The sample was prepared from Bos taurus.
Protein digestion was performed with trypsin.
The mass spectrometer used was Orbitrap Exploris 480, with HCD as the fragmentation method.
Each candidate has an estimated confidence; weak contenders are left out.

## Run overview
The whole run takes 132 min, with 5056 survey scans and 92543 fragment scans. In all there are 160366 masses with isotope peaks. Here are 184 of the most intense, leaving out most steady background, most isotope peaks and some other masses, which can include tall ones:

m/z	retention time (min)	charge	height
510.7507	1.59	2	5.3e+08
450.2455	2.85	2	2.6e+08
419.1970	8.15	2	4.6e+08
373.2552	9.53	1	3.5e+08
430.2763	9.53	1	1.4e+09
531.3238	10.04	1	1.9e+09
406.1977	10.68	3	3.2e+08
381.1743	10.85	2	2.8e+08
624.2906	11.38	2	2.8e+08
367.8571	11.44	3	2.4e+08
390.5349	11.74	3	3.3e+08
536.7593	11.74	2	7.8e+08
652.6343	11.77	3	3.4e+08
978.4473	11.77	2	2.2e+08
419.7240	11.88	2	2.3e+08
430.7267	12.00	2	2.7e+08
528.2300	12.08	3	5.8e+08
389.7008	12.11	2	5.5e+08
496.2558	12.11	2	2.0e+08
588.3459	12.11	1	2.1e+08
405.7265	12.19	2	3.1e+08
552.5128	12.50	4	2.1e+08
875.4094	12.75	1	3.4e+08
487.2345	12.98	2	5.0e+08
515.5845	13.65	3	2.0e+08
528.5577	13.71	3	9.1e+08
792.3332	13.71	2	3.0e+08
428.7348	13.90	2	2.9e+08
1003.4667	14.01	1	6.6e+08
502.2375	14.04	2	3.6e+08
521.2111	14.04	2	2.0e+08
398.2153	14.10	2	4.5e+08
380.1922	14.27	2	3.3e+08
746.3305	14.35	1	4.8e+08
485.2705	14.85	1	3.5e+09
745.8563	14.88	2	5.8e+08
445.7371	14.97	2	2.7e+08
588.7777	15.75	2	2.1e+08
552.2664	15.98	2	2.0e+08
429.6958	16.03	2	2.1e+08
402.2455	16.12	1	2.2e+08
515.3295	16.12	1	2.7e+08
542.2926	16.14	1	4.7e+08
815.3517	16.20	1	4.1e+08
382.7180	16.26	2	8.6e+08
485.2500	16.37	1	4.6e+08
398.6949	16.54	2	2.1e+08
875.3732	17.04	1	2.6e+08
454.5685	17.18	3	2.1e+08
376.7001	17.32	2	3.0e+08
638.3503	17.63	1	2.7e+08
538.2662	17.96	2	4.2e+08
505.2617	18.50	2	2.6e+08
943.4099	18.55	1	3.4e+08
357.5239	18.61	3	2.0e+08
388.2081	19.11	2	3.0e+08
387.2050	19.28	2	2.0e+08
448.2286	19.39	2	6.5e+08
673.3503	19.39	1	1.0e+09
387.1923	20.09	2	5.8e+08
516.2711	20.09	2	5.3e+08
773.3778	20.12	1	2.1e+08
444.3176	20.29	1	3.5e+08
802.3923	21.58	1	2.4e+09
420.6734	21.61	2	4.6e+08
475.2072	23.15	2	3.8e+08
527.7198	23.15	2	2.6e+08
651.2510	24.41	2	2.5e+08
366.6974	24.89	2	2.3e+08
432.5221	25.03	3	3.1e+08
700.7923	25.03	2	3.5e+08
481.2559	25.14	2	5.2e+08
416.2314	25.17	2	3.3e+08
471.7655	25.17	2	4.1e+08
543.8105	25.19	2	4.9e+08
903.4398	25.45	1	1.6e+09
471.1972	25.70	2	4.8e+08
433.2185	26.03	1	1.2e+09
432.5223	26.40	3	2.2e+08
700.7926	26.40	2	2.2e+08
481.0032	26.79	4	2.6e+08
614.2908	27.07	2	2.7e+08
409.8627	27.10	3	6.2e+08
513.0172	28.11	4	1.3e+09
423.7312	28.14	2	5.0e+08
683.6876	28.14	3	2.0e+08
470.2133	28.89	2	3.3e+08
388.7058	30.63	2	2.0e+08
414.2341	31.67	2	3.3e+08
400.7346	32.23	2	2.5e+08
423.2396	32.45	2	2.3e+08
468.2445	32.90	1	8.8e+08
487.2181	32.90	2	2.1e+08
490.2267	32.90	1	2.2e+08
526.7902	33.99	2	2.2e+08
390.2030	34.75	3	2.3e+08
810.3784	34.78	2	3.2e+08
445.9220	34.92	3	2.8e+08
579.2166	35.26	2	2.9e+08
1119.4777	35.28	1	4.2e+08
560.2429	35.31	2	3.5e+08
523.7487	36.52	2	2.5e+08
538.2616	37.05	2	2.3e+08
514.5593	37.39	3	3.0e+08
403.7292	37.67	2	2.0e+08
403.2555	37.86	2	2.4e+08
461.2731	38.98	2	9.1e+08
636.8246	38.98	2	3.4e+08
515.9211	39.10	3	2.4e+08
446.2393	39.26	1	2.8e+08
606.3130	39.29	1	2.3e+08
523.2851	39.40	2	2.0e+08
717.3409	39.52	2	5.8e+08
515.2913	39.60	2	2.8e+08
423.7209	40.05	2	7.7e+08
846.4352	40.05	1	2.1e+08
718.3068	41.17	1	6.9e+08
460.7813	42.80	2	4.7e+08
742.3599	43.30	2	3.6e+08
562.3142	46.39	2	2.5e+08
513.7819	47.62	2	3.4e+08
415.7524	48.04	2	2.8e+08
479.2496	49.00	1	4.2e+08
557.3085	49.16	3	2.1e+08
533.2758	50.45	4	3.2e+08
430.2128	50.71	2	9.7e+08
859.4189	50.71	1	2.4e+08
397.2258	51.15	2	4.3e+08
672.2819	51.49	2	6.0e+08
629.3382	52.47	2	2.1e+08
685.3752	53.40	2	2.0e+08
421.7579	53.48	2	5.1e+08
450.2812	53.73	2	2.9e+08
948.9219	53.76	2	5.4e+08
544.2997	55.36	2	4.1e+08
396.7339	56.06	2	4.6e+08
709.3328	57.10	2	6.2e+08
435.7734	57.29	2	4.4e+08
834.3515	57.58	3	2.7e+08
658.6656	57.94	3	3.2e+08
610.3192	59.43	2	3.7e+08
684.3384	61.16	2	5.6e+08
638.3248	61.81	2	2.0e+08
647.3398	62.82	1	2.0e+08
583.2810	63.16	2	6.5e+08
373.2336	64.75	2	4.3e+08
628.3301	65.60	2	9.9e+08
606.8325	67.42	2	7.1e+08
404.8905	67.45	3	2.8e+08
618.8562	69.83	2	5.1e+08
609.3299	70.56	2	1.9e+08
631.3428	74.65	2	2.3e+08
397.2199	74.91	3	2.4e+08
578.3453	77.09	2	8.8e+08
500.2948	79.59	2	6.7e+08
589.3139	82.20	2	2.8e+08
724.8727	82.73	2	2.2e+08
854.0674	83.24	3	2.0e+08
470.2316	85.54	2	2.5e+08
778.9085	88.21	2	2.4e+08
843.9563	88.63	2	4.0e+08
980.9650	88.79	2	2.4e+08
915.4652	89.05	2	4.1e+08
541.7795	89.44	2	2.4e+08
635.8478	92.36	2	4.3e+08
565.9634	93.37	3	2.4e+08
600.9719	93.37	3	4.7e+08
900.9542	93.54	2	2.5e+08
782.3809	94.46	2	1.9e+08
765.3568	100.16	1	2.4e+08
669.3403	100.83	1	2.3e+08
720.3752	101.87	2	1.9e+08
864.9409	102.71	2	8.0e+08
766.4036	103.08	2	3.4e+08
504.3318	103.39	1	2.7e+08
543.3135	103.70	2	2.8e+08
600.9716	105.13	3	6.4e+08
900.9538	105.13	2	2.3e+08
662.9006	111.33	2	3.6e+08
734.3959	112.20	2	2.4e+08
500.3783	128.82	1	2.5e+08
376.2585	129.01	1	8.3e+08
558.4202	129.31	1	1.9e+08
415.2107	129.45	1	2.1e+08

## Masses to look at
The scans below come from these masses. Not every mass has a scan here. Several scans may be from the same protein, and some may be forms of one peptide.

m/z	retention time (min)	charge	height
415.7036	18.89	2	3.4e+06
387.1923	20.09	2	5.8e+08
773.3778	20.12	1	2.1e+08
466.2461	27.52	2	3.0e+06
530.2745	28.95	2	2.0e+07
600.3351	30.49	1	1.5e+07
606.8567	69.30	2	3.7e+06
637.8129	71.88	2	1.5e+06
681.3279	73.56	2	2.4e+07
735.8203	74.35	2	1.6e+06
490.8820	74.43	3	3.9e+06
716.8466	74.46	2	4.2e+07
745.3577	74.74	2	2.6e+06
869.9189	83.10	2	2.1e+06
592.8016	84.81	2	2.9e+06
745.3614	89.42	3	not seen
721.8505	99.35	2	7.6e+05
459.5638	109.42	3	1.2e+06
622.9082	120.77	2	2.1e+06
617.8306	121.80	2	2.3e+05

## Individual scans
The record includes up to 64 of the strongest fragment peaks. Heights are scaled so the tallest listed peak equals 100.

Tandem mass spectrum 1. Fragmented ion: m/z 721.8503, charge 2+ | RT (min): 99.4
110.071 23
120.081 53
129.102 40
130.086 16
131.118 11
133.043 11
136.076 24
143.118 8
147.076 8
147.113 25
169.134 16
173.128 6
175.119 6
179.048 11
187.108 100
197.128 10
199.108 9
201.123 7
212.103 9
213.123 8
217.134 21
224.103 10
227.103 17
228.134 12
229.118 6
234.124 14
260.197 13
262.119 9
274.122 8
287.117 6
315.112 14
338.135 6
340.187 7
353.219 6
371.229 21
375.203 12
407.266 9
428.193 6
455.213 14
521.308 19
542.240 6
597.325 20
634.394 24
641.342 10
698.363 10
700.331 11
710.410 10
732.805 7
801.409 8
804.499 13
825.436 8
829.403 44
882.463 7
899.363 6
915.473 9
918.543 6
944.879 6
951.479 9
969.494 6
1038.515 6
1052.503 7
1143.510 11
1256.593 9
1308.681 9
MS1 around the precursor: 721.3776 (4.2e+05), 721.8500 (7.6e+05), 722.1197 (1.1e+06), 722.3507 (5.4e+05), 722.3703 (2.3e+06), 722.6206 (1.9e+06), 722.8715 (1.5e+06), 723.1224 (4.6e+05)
Match: GHGIYLGMPGC(cam)LPA, moderate
Annotated peaks: 187.108 y2+, 641.342 b6+, 698.363 b7+, 829.403 b8+, 1143.510 b11+, 1256.593 b12+, 801.409 a8+, 315.112 int. PGC(cam), 110.071 H immonium, 133.043 C(cam) immonium, 136.076 Y immonium

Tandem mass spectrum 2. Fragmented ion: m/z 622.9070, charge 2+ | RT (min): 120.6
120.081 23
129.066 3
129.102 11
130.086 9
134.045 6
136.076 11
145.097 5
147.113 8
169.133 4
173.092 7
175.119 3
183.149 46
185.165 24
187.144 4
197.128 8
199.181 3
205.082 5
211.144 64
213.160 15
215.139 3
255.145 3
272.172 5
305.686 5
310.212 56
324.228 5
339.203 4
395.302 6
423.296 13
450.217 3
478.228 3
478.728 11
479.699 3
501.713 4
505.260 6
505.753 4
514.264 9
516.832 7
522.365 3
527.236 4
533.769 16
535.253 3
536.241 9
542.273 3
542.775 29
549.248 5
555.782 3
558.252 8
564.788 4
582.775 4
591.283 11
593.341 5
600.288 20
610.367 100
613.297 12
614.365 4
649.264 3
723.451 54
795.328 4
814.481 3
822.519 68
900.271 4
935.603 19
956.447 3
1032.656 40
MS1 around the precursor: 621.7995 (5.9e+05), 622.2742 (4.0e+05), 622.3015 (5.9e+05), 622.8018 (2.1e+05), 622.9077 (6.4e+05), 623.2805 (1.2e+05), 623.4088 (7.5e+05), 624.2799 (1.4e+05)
Match: VLPLVLPLQPR, very high
Annotated peaks: 175.119 y1+, 272.172 y2+, 610.367 y5+, 305.686 y5++, 723.451 y6+, 822.519 y7+, 935.603 y8+, 1032.656 y9+, 516.832 y9++, 213.160 b2+, 310.212 b3+, 423.296 b4+, 522.365 b5+, 255.145 y2-NH3+, 593.341 y5-NH3+, 185.165 a2+, 395.302 a4+, 183.149 int. LP-CO, 211.144 int. LP, 324.228 int. LPL, 339.203 int. PLQ

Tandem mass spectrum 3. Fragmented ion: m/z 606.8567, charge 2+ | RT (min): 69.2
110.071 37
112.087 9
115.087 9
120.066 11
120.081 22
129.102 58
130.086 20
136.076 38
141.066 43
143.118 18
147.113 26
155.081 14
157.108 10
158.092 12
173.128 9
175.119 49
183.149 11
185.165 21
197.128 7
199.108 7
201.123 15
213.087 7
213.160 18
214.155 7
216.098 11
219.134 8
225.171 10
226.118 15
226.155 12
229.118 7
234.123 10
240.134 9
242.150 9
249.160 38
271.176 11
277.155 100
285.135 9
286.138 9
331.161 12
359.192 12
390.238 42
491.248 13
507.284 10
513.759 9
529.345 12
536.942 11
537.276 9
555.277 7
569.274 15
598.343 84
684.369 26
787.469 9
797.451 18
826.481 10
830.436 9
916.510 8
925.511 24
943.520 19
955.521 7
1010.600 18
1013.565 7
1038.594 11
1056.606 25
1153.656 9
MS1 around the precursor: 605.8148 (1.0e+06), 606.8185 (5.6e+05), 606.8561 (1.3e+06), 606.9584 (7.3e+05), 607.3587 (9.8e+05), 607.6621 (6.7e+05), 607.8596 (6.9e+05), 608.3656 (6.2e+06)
Match: RLLD(cam)ELQLR, low; RLLDE(cam)LQLR, very low
Same sequence; the site is what is uncertain.
Annotated peaks for the first candidate: 175.119 y1+, 529.345 y4+, 830.436 y6+, 943.520 y7+, 1056.606 y8+, 684.369 b5+, 797.451 b6+, 925.511 b7+, 1038.594 b8+, 157.108 y1-H2O+, 158.092 y1-NH3+, 271.176 y2-NH3+, 1010.600 a8+, 598.343 precursor-NH3++, 112.087 R-NH3 immonium

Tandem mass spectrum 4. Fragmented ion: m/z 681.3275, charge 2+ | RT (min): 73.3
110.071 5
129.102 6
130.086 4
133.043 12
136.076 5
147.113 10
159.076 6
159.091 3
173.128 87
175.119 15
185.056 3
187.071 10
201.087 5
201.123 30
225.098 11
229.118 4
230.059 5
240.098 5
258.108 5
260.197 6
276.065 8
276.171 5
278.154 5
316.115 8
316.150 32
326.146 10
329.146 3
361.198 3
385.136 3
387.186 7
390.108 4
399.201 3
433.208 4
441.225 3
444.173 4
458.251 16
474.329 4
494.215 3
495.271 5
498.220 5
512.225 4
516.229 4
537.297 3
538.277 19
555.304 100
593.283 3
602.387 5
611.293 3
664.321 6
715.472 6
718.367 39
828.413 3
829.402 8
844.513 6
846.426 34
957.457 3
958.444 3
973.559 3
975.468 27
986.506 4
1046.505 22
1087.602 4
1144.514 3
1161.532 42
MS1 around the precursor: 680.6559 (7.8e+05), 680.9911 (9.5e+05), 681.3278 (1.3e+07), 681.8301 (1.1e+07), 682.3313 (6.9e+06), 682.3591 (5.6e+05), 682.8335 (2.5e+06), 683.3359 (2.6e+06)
Match: SLDAEQYPPWR, very high
Annotated peaks: 175.119 y1+, 361.198 y2+, 458.251 y3+, 555.304 y4+, 718.367 y5+, 846.426 y6+, 975.468 y7+, 1046.505 y8+, 1161.532 y9+, 201.123 b2+, 316.150 b3+, 387.186 b4+, 516.229 b5+, 441.225 y3-NH3+, 537.297 y4-H2O+, 538.277 y4-NH3+, 829.402 y6-NH3+, 957.457 y7-H2O+, 958.444 y7-NH3+, 1144.514 y9-NH3+, 498.220 b5-H2O+, 173.128 a2+, 159.076 int. DA-CO, 187.071 int. DA, 201.087 int. AE, 229.118 int. LD, 240.098 int. EQ-H2O, 258.108 int. EQ, 316.115 int. DAE, 329.146 int. AEQ, 444.173 int. DAEQ, 136.076 Y immonium, 159.091 W immonium

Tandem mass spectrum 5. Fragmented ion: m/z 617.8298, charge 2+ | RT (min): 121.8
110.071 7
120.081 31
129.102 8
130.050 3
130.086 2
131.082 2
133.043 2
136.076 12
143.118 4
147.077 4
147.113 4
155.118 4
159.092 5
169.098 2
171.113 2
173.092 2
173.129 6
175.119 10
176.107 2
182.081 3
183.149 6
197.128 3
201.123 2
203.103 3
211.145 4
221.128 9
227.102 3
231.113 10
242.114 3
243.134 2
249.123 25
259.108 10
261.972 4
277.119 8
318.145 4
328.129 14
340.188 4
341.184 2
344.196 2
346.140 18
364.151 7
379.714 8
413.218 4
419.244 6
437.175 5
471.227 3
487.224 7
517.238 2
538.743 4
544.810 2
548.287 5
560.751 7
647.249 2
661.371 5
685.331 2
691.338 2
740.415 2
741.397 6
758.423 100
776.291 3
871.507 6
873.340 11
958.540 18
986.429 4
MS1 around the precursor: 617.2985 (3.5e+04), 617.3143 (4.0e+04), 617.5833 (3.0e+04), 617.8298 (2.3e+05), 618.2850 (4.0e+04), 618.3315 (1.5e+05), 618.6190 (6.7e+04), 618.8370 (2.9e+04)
Match: EFSIPLEMLR, very high
Annotated peaks: 175.119 y1+, 419.244 y3+, 548.287 y4+, 661.371 y5+, 758.423 y6+, 379.714 y6++, 871.507 y7+, 958.540 y8+, 277.119 b2+, 364.151 b3+, 740.415 y6-H2O+, 741.397 y6-NH3+, 259.108 b2-H2O+, 346.140 b3-H2O+, 249.123 a2+, 173.129 int. SI-CO, 183.149 int. IP-CO, 201.123 int. SI, 211.145 int. IP, 243.134 int. LE, 340.188 int. PLE, 471.227 int. PLEM, 120.081 F immonium

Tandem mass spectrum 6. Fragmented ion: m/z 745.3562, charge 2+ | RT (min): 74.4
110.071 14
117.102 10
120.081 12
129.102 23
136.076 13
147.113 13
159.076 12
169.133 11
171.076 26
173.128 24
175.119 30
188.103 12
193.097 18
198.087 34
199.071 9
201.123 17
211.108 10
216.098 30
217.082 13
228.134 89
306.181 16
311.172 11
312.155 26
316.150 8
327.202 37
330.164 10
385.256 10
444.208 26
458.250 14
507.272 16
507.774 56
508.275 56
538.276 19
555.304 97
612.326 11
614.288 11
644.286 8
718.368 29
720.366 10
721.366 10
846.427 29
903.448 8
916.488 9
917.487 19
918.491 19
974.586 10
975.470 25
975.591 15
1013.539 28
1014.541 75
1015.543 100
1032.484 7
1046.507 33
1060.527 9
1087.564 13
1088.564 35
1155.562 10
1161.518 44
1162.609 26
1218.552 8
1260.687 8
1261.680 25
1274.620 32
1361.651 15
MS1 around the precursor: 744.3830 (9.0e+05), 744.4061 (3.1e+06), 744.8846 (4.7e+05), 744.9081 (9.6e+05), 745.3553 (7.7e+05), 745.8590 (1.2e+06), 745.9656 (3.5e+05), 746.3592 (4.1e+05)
Compared with scan 4, this peptide measures about 128.06 Da heavier. Recurring here: scan 4's y1+, y3+, y4+, y5+, y6+, y7+ and y8+. Shifted by that mass: that scan's b3+ to 444.208 (b4+ here), b5+ to 644.286 (b6+ here).
Match: (cam)-ASLDAEQYPPWR, high
Annotated peaks: 175.119 y1+, 458.250 y3+, 555.304 y4+, 718.368 y5+, 846.427 y6+, 975.470 y7+, 1046.507 y8+, 1274.620 y10+, 1361.651 y11+, 216.098 b2+, 444.208 b4+, 644.286 b6+, 538.276 y4-NH3+, 198.087 b2-H2O+, 311.172 b3-H2O+, 188.103 a2+, 316.150 int. SLD, 136.076 Y immonium

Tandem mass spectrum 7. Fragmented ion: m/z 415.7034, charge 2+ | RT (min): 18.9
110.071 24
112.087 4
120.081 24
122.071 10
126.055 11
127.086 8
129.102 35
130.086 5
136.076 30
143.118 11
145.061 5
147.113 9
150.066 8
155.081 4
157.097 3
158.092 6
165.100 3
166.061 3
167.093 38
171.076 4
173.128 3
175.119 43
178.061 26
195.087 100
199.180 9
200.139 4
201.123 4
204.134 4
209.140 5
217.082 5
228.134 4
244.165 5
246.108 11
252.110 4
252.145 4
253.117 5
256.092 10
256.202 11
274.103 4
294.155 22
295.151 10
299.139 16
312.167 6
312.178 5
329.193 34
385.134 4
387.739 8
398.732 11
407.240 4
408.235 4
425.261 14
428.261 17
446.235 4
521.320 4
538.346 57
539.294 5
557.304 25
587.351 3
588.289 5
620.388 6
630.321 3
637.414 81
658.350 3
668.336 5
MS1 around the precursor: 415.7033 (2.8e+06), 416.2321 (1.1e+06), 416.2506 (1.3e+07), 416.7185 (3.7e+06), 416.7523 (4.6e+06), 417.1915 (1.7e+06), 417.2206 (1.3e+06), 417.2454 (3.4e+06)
Match: (cam)-DTEVPGR, moderate; D(cam)TEVPGR, very low
Same sequence; the site is what is uncertain.
Annotated peaks for the first candidate: 175.119 y1+, 329.193 y3+, 428.261 y4+, 557.304 y5+, 658.350 y6+, 274.103 b2+, 158.092 y1-NH3+, 312.167 y3-NH3+, 539.294 y5-H2O+, 256.092 b2-H2O+, 385.134 b3-H2O+, 145.061 a1+, 246.108 a2+, 112.087 R-NH3 immonium

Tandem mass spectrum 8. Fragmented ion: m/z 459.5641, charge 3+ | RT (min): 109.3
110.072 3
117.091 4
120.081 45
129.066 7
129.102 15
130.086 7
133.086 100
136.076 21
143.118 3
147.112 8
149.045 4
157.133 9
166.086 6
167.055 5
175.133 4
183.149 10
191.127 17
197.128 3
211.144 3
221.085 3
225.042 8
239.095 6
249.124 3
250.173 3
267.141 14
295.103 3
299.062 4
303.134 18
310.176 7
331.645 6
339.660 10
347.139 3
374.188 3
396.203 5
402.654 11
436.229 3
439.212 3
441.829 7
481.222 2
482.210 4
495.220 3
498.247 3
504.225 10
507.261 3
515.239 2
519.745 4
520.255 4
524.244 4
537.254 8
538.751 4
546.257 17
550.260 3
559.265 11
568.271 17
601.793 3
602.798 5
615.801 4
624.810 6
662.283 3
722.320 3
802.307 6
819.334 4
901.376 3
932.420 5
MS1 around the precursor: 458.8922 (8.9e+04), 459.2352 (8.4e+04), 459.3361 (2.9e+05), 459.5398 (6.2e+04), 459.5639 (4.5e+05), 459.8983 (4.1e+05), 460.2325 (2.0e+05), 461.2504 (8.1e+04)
Match: GALPLDTITFYK plus a calcium ion in place of two protons (+37.947 Da), site not determined, low
Annotated peaks: 147.112 y1+, 310.176 y2+, 519.745 y8++, 568.271 y9++, 624.810 y10++, 129.066 b2+, 129.102 y1-H2O+, 130.086 y1-NH3+, 559.265 y9-H2O++, 615.801 y10-H2O++, 120.081 F immonium, 136.076 Y immonium

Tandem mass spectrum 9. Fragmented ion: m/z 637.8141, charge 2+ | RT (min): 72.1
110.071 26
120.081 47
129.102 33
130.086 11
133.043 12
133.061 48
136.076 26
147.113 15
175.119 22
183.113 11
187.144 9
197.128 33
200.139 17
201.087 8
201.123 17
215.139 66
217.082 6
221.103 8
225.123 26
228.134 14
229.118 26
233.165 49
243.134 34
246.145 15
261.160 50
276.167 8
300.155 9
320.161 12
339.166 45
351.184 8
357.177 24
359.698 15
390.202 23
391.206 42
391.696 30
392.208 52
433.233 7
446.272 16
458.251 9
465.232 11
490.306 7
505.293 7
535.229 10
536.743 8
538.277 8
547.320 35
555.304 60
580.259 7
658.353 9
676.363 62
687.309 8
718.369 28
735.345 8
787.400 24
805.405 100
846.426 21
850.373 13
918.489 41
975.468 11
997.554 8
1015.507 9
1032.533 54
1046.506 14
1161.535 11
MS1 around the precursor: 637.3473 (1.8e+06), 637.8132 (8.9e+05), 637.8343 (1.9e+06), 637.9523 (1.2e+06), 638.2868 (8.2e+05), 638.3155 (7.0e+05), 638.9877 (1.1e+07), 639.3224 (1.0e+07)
Relative to scan 4, the neutral mass is about 87.03 Da lighter. Recurring here: scan 4's y1+, y3+, y4+, y5+, y6+, y7+, y8+ and y9+. Moved by the same mass: that scan's b3+ to 229.118 (b2+ here), b4+ to 300.155 (b3+ here).
Match: LDAEQYPPWR, very high
Annotated peaks: 175.119 y1+, 458.251 y3+, 555.304 y4+, 718.369 y5+, 846.426 y6+, 975.468 y7+, 1046.506 y8+, 1161.535 y9+, 229.118 b2+, 300.155 b3+, 538.277 y4-NH3+, 201.123 a2+, 136.076 Y immonium

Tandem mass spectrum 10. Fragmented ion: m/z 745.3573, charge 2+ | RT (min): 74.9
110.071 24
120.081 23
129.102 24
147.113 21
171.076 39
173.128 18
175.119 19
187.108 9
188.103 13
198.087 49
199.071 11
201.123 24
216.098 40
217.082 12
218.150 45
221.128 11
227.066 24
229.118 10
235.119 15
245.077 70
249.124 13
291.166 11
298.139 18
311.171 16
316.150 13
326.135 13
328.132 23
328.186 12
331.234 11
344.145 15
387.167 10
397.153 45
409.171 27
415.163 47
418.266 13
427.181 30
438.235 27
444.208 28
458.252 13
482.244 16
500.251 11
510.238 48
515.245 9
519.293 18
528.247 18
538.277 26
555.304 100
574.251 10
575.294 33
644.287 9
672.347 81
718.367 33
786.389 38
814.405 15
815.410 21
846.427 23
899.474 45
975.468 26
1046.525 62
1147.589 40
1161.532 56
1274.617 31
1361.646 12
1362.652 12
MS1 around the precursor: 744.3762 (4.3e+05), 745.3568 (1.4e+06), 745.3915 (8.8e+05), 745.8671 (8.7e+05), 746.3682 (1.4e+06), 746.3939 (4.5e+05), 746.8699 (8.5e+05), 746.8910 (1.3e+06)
The same precursor as scan 6. The peaks in common include scan 6's y1+, y3+, y4+, y5+, y6+, y7+, y10+ and y11+.
Match: (cam)-ASLDAEQYPPWR, high
Annotated peaks: 175.119 y1+, 458.252 y3+, 555.304 y4+, 718.367 y5+, 846.427 y6+, 975.468 y7+, 1161.532 y9+, 1274.617 y10+, 1361.646 y11+, 216.098 b2+, 444.208 b4+, 515.245 b5+, 644.287 b6+, 538.277 y4-NH3+, 198.087 b2-H2O+, 311.171 b3-H2O+, 188.103 a2+, 298.139 int. SLD-H2O, 316.150 int. SLD, 1362.652 y11+ isotope

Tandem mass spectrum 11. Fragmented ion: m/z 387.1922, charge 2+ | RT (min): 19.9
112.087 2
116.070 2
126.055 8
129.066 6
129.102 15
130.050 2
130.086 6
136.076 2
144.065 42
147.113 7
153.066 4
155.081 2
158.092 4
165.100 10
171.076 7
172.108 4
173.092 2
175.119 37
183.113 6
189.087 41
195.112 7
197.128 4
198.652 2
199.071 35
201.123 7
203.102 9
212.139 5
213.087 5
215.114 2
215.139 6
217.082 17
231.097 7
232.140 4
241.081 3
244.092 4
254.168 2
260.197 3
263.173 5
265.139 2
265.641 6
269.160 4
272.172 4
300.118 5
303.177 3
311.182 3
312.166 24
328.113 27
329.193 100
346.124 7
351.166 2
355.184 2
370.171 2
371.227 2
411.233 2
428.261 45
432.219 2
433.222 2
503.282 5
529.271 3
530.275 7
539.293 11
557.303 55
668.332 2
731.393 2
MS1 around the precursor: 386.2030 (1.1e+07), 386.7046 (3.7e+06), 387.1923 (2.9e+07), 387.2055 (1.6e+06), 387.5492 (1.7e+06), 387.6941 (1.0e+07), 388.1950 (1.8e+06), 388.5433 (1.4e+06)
Match: DTEVPGR, high
Annotated peaks: 175.119 y1+, 232.140 y2+, 329.193 y3+, 428.261 y4+, 557.303 y5+, 217.082 b2+, 346.124 b3+, 158.092 y1-NH3+, 215.114 y2-NH3+, 311.182 y3-H2O+, 312.166 y3-NH3+, 411.233 y4-NH3+, 539.293 y5-H2O+, 199.071 b2-H2O+, 328.113 b3-H2O+, 189.087 a2+, 155.081 int. PG, 197.128 int. VP, 203.102 int. TE-CO, 213.087 int. TE-H2O, 231.097 int. TE, 112.087 R-NH3 immonium

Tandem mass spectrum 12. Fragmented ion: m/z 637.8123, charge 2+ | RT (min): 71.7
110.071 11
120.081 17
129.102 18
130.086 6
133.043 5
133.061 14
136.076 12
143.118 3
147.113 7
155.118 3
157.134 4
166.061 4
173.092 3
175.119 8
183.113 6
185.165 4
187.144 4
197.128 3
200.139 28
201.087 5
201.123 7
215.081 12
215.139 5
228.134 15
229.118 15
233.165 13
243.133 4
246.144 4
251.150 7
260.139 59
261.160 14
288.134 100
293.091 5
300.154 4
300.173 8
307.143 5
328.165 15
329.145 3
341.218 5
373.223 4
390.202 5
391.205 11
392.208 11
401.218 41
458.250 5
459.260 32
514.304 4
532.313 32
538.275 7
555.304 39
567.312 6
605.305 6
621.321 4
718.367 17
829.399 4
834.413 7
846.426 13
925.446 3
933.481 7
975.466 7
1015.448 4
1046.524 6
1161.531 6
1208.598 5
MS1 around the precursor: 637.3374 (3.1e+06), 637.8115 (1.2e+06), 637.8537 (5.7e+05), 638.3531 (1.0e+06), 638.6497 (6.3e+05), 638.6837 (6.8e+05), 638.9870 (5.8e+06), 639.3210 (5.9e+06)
The same precursor as scan 9 and at about the same time. Recurring here: scan 9's b3+, y1+, y3+, y4+, y5+, y6+, y7+ and y9+.
Match: LDAEQYPPWR, very high
Annotated peaks: 175.119 y1+, 458.250 y3+, 555.304 y4+, 718.367 y5+, 846.426 y6+, 975.466 y7+, 1161.531 y9+, 229.118 b2+, 300.154 b3+, 538.275 y4-NH3+, 829.399 y6-NH3+, 201.123 a2+, 329.145 int. AEQ, 136.076 Y immonium

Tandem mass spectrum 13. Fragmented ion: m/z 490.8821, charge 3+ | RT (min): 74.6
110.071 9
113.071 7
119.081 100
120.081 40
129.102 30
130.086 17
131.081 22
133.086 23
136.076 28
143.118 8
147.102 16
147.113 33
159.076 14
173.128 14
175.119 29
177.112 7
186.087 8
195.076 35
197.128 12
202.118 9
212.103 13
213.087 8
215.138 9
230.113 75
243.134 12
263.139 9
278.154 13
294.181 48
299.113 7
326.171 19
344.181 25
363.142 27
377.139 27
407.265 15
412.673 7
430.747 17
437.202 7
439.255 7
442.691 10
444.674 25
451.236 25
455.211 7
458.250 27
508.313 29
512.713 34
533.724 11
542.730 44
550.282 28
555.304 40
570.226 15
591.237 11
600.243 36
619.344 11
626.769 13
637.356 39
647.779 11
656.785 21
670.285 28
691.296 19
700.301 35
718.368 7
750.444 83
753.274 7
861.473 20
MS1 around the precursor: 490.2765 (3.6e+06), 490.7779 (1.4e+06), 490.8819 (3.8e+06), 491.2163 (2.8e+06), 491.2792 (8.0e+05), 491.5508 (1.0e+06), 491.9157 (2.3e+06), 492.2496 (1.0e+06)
Against scan 6, this peptide measures about 19.07 Da lighter. Shared peaks include that scan's y1+, y3+, y4+ and y5+.
Match: ASLDAEQYPPWR, carrying a calcium ion in place of two protons (+37.947 Da) at an undetermined site, high
Annotated peaks: 175.119 y1+, 458.250 y3+, 555.304 y4+, 278.154 y4++, 718.368 y5+, 542.730 y8++, 600.243 y9++, 656.785 y10++, 700.301 y11++, 159.076 b2+, 753.274 b7+, 533.724 y8-H2O++, 591.237 y9-H2O++, 647.779 y10-H2O++, 691.296 y11-H2O++, 131.081 a2+, 136.076 Y immonium

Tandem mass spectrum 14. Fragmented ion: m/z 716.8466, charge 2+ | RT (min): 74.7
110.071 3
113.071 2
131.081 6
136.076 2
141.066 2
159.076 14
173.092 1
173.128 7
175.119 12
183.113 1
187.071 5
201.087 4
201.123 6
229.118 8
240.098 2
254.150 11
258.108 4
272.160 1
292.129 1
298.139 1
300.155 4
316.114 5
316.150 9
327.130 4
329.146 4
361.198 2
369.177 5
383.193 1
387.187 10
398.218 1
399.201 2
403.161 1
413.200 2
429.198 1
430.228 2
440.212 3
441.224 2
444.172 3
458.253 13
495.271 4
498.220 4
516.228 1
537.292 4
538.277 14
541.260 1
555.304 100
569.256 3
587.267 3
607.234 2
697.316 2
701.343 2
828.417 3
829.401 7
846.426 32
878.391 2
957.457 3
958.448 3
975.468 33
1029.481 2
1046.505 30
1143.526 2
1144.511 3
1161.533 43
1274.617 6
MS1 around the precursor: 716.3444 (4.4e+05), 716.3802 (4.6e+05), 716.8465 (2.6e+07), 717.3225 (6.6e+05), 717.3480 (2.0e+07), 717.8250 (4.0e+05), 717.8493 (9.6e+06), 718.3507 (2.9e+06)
Relative to scan 6, the neutral mass is about 57.02 Da lighter. Shared peaks include scan 6's y1+, y3+, y4+, y6+, y7+, y8+ and y10+. Shifted by that mass: scan 6's b2+ to 159.076, b4+ to 387.187, b6+ to 587.267.
Match: ASLDAEQYPPWR, very high
Annotated peaks: 175.119 y1+, 361.198 y2+, 458.253 y3+, 555.304 y4+, 846.426 y6+, 975.468 y7+, 1046.505 y8+, 1161.533 y9+, 1274.617 y10+, 159.076 b2+, 272.160 b3+, 387.187 b4+, 587.267 b6+, 878.391 b8+, 441.224 y3-NH3+, 537.292 y4-H2O+, 538.277 y4-NH3+, 701.343 y5-NH3+, 829.401 y6-NH3+, 957.457 y7-H2O+, 958.448 y7-NH3+, 1029.481 y8-NH3+, 1143.526 y9-H2O+, 1144.511 y9-NH3+, 141.066 b2-H2O+, 254.150 b3-H2O+, 369.177 b4-H2O+, 440.212 b5-H2O+, 569.256 b6-H2O+, 697.316 b7-H2O+, 131.081 a2+, 173.092 int. AE-CO, 173.128 int. SL-CO, 183.113 int. SL-H2O, 187.071 int. DA, 201.087 int. AE, 201.123 int. SL, 229.118 int. LD, 240.098 int. EQ-H2O, 258.108 int. EQ, 292.129 int. QY, 298.139 int. SLD-H2O, 300.155 int. LDA, 316.114 int. DAE, 316.150 int. SLD, 329.146 int. AEQ, 429.198 int. LDAE, 444.172 int. DAEQ, 136.076 Y immonium

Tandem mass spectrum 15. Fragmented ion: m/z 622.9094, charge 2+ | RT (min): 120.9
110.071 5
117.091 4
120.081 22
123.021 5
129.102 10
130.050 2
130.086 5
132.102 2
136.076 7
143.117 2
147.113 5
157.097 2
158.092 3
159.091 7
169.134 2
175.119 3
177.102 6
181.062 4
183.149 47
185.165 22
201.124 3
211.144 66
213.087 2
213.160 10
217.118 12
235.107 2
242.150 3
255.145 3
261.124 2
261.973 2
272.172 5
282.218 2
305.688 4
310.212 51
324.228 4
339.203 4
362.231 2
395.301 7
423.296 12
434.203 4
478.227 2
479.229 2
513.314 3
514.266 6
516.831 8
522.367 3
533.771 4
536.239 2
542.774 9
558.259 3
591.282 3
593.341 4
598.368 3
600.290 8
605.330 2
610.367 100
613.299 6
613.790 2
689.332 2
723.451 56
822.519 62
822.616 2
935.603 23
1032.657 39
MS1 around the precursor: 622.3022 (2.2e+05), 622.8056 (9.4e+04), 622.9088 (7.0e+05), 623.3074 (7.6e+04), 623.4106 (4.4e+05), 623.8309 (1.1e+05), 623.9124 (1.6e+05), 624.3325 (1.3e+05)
The same precursor as scan 2 and at about the same time. The peaks in common include that scan's y2+, y5+, y5++, y6+, y7+, y8+, y9+ and y9++.
Match: VLPLVLPLQPR, very high
Annotated peaks: 175.119 y1+, 272.172 y2+, 513.314 y4+, 610.367 y5+, 305.688 y5++, 723.451 y6+, 362.231 y6++, 822.519 y7+, 935.603 y8+, 1032.657 y9+, 516.831 y9++, 213.160 b2+, 310.212 b3+, 423.296 b4+, 522.367 b5+, 158.092 y1-NH3+, 255.145 y2-NH3+, 593.341 y5-NH3+, 185.165 a2+, 282.218 a3+, 395.301 a4+, 183.149 int. LP-CO, 211.144 int. LP, 242.150 int. LQ, 324.228 int. LPL, 339.203 int. PLQ

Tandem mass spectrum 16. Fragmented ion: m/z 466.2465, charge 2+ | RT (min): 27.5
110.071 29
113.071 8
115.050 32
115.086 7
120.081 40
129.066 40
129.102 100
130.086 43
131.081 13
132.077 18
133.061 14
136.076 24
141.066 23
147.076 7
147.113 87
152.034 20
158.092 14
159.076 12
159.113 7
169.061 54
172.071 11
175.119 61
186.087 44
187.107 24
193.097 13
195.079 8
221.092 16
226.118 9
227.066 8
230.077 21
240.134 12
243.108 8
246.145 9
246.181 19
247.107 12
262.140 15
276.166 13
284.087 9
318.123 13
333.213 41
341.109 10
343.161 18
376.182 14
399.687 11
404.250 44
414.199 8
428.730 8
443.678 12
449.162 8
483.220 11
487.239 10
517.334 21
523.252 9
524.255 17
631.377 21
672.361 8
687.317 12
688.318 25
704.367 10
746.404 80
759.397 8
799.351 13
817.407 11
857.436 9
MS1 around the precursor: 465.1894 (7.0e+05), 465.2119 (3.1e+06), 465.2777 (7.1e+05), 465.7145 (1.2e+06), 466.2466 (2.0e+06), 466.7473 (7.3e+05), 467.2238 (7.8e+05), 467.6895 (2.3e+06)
Match: GQDNLASVK, very high
Annotated peaks: 147.113 y1+, 246.181 y2+, 333.213 y3+, 404.250 y4+, 517.334 y5+, 631.377 y6+, 746.404 y7+, 186.087 b2+, 129.102 y1-H2O+, 130.086 y1-NH3+, 857.436 y8-NH3+, 428.730 y8-H2O++, 169.061 b2-NH3+, 284.087 b3-NH3+, 158.092 a2+, 343.161 int. DNL, 414.199 int. DNLA

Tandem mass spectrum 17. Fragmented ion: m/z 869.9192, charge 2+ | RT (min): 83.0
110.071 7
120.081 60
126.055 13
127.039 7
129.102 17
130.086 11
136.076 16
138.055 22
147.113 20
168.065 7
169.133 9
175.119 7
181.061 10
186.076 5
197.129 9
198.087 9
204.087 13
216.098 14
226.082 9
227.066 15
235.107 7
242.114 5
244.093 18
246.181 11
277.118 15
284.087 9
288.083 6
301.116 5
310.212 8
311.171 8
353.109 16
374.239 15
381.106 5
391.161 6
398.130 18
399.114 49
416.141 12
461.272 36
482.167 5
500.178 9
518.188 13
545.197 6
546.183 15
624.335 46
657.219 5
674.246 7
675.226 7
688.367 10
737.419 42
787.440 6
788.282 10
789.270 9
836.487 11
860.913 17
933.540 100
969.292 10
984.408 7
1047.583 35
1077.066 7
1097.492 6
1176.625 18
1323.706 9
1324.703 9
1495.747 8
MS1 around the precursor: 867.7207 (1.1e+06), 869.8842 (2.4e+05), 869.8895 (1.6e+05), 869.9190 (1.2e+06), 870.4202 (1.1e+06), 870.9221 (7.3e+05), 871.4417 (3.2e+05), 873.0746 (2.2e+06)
Match: QDGDFENPVLYSGAVK, very high
Annotated peaks: 147.113 y1+, 246.181 y2+, 374.239 y4+, 461.272 y5+, 624.335 y6+, 737.419 y7+, 836.487 y8+, 933.540 y9+, 1047.583 y10+, 1176.625 y11+, 1495.747 y14+, 244.093 b2+, 301.116 b3+, 416.141 b4+, 129.102 y1-H2O+, 130.086 y1-NH3+, 226.082 b2-H2O+, 227.066 b2-NH3+, 284.087 b3-NH3+, 398.130 b4-H2O+, 399.114 b4-NH3+, 545.197 b5-H2O+, 546.183 b5-NH3+, 674.246 b6-H2O+, 675.226 b6-NH3+, 788.282 b7-H2O+, 789.270 b7-NH3+, 984.408 b9-H2O+, 1097.492 b10-H2O+, 216.098 a2+, 860.913 precursor-H2O++, 169.133 int. PV-CO, 197.129 int. PV, 277.118 int. FE, 288.083 int. DGD, 310.212 int. PVL, 311.171 int. NPV, 391.161 int. FEN, 120.081 F immonium, 136.076 Y immonium

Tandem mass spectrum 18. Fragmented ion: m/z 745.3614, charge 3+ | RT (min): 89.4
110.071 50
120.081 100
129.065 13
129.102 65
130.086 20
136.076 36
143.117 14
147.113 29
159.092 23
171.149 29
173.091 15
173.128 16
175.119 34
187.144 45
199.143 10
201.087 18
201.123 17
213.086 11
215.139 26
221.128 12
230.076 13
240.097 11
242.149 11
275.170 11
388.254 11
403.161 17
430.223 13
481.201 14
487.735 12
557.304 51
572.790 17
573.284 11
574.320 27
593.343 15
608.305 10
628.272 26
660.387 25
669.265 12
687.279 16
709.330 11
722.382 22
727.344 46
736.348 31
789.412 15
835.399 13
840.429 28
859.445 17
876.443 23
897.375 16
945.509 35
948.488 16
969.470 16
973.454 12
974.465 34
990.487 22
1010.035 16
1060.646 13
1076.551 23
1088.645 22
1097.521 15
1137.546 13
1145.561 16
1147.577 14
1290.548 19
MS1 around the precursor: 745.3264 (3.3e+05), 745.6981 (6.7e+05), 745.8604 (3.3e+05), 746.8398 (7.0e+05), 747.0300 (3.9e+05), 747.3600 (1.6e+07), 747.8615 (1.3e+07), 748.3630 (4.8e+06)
Match: EVHDFVLEQFNSSQGELQK, very high
Annotated peaks: 147.113 y1+, 275.170 y2+, 388.254 y3+, 574.320 y5+, 789.412 y7+, 876.443 y8+, 990.487 y9+, 1137.546 y10+, 481.201 b4+, 628.272 b5+, 727.344 b6+, 840.429 b7+, 969.470 b8+, 1097.521 b9+, 129.102 y1-H2O+, 130.086 y1-NH3+, 557.304 y5-NH3+, 973.454 y9-NH3+, 709.330 b6-H2O+, 201.123 a2+, 110.071 H immonium, 120.081 F immonium

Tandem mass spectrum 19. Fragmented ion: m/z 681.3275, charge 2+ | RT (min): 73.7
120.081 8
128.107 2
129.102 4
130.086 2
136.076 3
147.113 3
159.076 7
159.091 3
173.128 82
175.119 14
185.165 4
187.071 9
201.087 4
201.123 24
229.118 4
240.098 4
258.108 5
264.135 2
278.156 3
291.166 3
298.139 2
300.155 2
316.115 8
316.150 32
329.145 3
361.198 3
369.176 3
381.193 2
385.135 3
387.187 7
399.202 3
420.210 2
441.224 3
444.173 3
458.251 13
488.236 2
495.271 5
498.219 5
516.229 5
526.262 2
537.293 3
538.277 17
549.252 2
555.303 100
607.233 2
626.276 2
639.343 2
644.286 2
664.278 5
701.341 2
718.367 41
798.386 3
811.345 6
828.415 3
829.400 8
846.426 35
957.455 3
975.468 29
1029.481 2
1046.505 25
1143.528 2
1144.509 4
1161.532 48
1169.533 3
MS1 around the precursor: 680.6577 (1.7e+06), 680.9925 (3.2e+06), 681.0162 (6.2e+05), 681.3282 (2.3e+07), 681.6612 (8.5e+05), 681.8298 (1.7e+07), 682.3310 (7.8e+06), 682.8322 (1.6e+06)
The same precursor as scan 4 and at about the same time. Recurring here: that scan's y2+, y3+, y4+, y5+, y6+, y7+, y8+ and y9+.
Match: SLDAEQYPPWR, very high
Annotated peaks: 175.119 y1+, 361.198 y2+, 458.251 y3+, 555.303 y4+, 718.367 y5+, 846.426 y6+, 975.468 y7+, 488.236 y7++, 1046.505 y8+, 1161.532 y9+, 201.123 b2+, 316.150 b3+, 387.187 b4+, 516.229 b5+, 644.286 b6+, 441.224 y3-NH3+, 537.293 y4-H2O+, 538.277 y4-NH3+, 701.341 y5-NH3+, 829.400 y6-NH3+, 957.455 y7-H2O+, 1029.481 y8-NH3+, 1143.528 y9-H2O+, 1144.509 y9-NH3+, 298.139 b3-H2O+, 369.176 b4-H2O+, 498.219 b5-H2O+, 626.276 b6-H2O+, 1169.533 b10-H2O+, 173.128 a2+, 159.076 int. DA-CO, 187.071 int. DA, 201.087 int. AE, 229.118 int. LD, 240.098 int. EQ-H2O, 258.108 int. EQ, 300.155 int. LDA, 316.115 int. DAE, 329.145 int. AEQ, 381.193 int. PPW, 444.173 int. DAEQ, 136.076 Y immonium, 159.091 W immonium

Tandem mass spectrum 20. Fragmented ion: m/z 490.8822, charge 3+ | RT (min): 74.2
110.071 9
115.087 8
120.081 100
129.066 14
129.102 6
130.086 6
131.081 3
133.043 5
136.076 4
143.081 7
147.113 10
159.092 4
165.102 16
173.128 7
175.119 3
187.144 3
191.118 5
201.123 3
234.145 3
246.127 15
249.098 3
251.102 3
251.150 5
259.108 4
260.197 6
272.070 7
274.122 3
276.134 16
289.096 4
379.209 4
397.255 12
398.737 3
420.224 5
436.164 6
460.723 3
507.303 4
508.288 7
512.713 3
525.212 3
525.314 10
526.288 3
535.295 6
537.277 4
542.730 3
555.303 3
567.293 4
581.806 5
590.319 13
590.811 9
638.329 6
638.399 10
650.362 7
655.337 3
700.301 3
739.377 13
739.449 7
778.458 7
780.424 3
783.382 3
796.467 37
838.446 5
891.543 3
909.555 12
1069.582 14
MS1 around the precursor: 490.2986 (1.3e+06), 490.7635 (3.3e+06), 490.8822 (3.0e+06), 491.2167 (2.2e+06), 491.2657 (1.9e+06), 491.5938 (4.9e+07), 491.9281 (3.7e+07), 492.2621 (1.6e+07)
Match: no confident match

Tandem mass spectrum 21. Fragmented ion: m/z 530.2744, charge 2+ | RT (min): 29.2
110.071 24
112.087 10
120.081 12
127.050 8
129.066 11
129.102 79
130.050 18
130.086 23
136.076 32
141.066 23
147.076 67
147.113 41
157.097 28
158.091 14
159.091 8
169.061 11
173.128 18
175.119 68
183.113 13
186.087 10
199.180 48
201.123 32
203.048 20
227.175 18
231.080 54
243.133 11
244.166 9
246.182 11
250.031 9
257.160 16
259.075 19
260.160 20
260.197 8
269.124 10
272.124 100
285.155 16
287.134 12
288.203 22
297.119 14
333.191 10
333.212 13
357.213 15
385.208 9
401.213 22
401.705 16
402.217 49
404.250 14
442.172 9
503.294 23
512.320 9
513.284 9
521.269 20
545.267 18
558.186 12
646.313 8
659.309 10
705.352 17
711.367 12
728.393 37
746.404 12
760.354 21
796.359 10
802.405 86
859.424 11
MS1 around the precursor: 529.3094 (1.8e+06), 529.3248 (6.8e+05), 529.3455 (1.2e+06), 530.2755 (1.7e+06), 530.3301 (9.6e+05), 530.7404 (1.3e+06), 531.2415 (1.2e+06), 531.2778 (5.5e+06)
Against scan 16, the neutral mass is about 128.06 Da heavier. The peaks in common include scan 16's y1+, y2+, y3+, y4+ and y7+.
Match: QGQDNLASVK, very high
Annotated peaks: 147.113 y1+, 246.182 y2+, 333.212 y3+, 404.250 y4+, 746.404 y7+, 186.087 b2+, 129.102 y1-H2O+, 130.086 y1-NH3+, 728.393 y7-H2O+, 169.061 b2-NH3+, 297.119 b3-NH3+, 796.359 b8-H2O+, 158.091 a2+, 521.269 precursor-H2O++

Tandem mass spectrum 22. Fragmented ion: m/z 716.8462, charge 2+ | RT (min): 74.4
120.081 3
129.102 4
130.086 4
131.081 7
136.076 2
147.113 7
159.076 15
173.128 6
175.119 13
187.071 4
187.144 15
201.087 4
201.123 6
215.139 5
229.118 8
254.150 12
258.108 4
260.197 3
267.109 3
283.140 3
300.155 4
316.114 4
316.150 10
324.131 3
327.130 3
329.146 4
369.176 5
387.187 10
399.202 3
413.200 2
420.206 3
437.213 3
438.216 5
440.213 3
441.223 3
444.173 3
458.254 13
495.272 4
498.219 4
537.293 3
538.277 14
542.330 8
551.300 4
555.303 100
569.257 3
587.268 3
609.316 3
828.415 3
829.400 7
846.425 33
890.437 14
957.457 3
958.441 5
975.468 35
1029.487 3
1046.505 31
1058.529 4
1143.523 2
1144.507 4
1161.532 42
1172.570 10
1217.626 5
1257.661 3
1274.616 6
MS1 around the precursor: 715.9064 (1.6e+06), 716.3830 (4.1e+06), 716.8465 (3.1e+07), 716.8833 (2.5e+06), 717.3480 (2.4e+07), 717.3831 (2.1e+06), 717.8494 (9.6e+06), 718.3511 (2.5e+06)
The same precursor as scan 14 and at about the same time. The peaks in common include scan 14's y1+, y3+, y4+, y6+, y7+, y8+, y9+ and y10+.
Match: ASLDAEQYPPWR, very high
Annotated peaks: 175.119 y1+, 458.254 y3+, 555.303 y4+, 846.425 y6+, 975.468 y7+, 1046.505 y8+, 1161.532 y9+, 1274.616 y10+, 159.076 b2+, 387.187 b4+, 587.268 b6+, 441.223 y3-NH3+, 537.293 y4-H2O+, 538.277 y4-NH3+, 829.400 y6-NH3+, 957.457 y7-H2O+, 958.441 y7-NH3+, 1029.487 y8-NH3+, 1143.523 y9-H2O+, 1144.507 y9-NH3+, 254.150 b3-H2O+, 369.176 b4-H2O+, 440.213 b5-H2O+, 569.257 b6-H2O+, 131.081 a2+, 173.128 int. SL-CO, 187.071 int. DA, 201.087 int. AE, 201.123 int. SL, 229.118 int. LD, 258.108 int. EQ, 300.155 int. LDA, 316.114 int. DAE, 316.150 int. SLD, 329.146 int. AEQ, 444.173 int. DAEQ, 136.076 Y immonium

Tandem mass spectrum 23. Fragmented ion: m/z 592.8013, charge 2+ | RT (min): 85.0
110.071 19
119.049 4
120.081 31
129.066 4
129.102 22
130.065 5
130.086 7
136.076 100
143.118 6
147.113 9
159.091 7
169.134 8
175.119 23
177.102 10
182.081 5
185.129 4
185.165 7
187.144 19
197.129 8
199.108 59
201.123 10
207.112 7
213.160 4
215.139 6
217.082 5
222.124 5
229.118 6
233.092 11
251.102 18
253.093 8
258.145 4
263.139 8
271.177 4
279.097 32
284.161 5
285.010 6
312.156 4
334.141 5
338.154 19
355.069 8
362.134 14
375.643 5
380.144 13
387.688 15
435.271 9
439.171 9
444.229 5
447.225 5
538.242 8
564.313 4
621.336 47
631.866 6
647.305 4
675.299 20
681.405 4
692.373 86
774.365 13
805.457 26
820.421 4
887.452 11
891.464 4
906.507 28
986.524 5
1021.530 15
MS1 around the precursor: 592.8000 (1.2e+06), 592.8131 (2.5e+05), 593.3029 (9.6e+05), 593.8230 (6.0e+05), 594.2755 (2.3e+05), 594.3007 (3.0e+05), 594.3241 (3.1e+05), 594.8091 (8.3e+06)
Match: YDTLAGEFIR, very high
Annotated peaks: 175.119 y1+, 435.271 y3+, 564.313 y4+, 621.336 y5+, 692.373 y6+, 805.457 y7+, 906.507 y8+, 1021.530 y9+, 279.097 b2+, 380.144 b3+, 271.177 y2-NH3+, 362.134 b3-H2O+, 251.102 a2+, 129.066 int. AG, 185.129 int. LA, 187.144 int. TL-CO, 197.129 int. TL-H2O, 215.139 int. TL, 217.082 int. DT, 334.141 int. GEF, 447.225 int. GEFI, 120.081 F immonium, 136.076 Y immonium

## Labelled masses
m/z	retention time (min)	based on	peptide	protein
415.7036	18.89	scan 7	(cam)-DTEVPGR (site uncertain)	ROM1
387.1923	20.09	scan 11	DTEVPGR	ROM1
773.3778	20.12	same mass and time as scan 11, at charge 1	DTEVPGR	ROM1
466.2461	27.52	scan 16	GQDNLASVK	ERP29
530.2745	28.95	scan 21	QGQDNLASVK	ERP29
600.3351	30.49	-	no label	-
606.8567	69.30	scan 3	RLLD(cam)ELQLR (only a guess)	ROM1, if the peptide is right
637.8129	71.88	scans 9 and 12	LDAEQYPPWR	ROM1
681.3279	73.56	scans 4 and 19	SLDAEQYPPWR	ROM1
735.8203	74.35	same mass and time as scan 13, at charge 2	ASLDAEQYPPWR with a calcium ion in place of two protons (+37.947 Da); the site is not settled	ROM1
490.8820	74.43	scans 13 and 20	ASLDAEQYPPWR + a calcium ion in place of two protons (+37.947 Da) (site open)	ROM1
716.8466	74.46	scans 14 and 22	ASLDAEQYPPWR	ROM1
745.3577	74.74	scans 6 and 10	(cam)-ASLDAEQYPPWR	ROM1
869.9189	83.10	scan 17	QDGDFENPVLYSGAVK	ERP29
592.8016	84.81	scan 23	YDTLAGEFIR	ERP29
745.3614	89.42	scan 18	EVHDFVLEQFNSSQGELQK	PI4KA
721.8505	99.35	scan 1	GHGIYLGMPGC(cam)LPA (uncertain)	ERP29, if the peptide is right
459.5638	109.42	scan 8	GALPLDTITFYK plus a calcium ion in place of two protons (+37.947 Da), site not determined (only a guess)	ERP29, if the peptide is right
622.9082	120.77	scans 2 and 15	VLPLVLPLQPR	ROM1
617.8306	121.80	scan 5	EFSIPLEMLR	PI4KA

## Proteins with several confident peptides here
- Scans 2, 4, 6, 7, 9, 10, 11, 12, 13, 14, 15, 19 and 22: 5 peptides of Rod outer segment membrane protein 1 (ROM1, P52205). These scans cover residues 4-14, 86-97 and 146-152 of its 351 residues. Scan 3 may belong here too.
- Scans 5 and 18: 2 peptides of Phosphatidylinositol 4-kinase alpha (PI4KA, O02811). These scans cover residues 321-330 and 398-416 of its 2102 residues.
- Scans 16, 17, 21 and 23: 4 peptides of Endoplasmic reticulum resident protein 29 (ERP29, P81623). These scans cover residues 119-134, 158-167 and 180-189 of its 258 residues. Scans 1 and 8 may belong here too.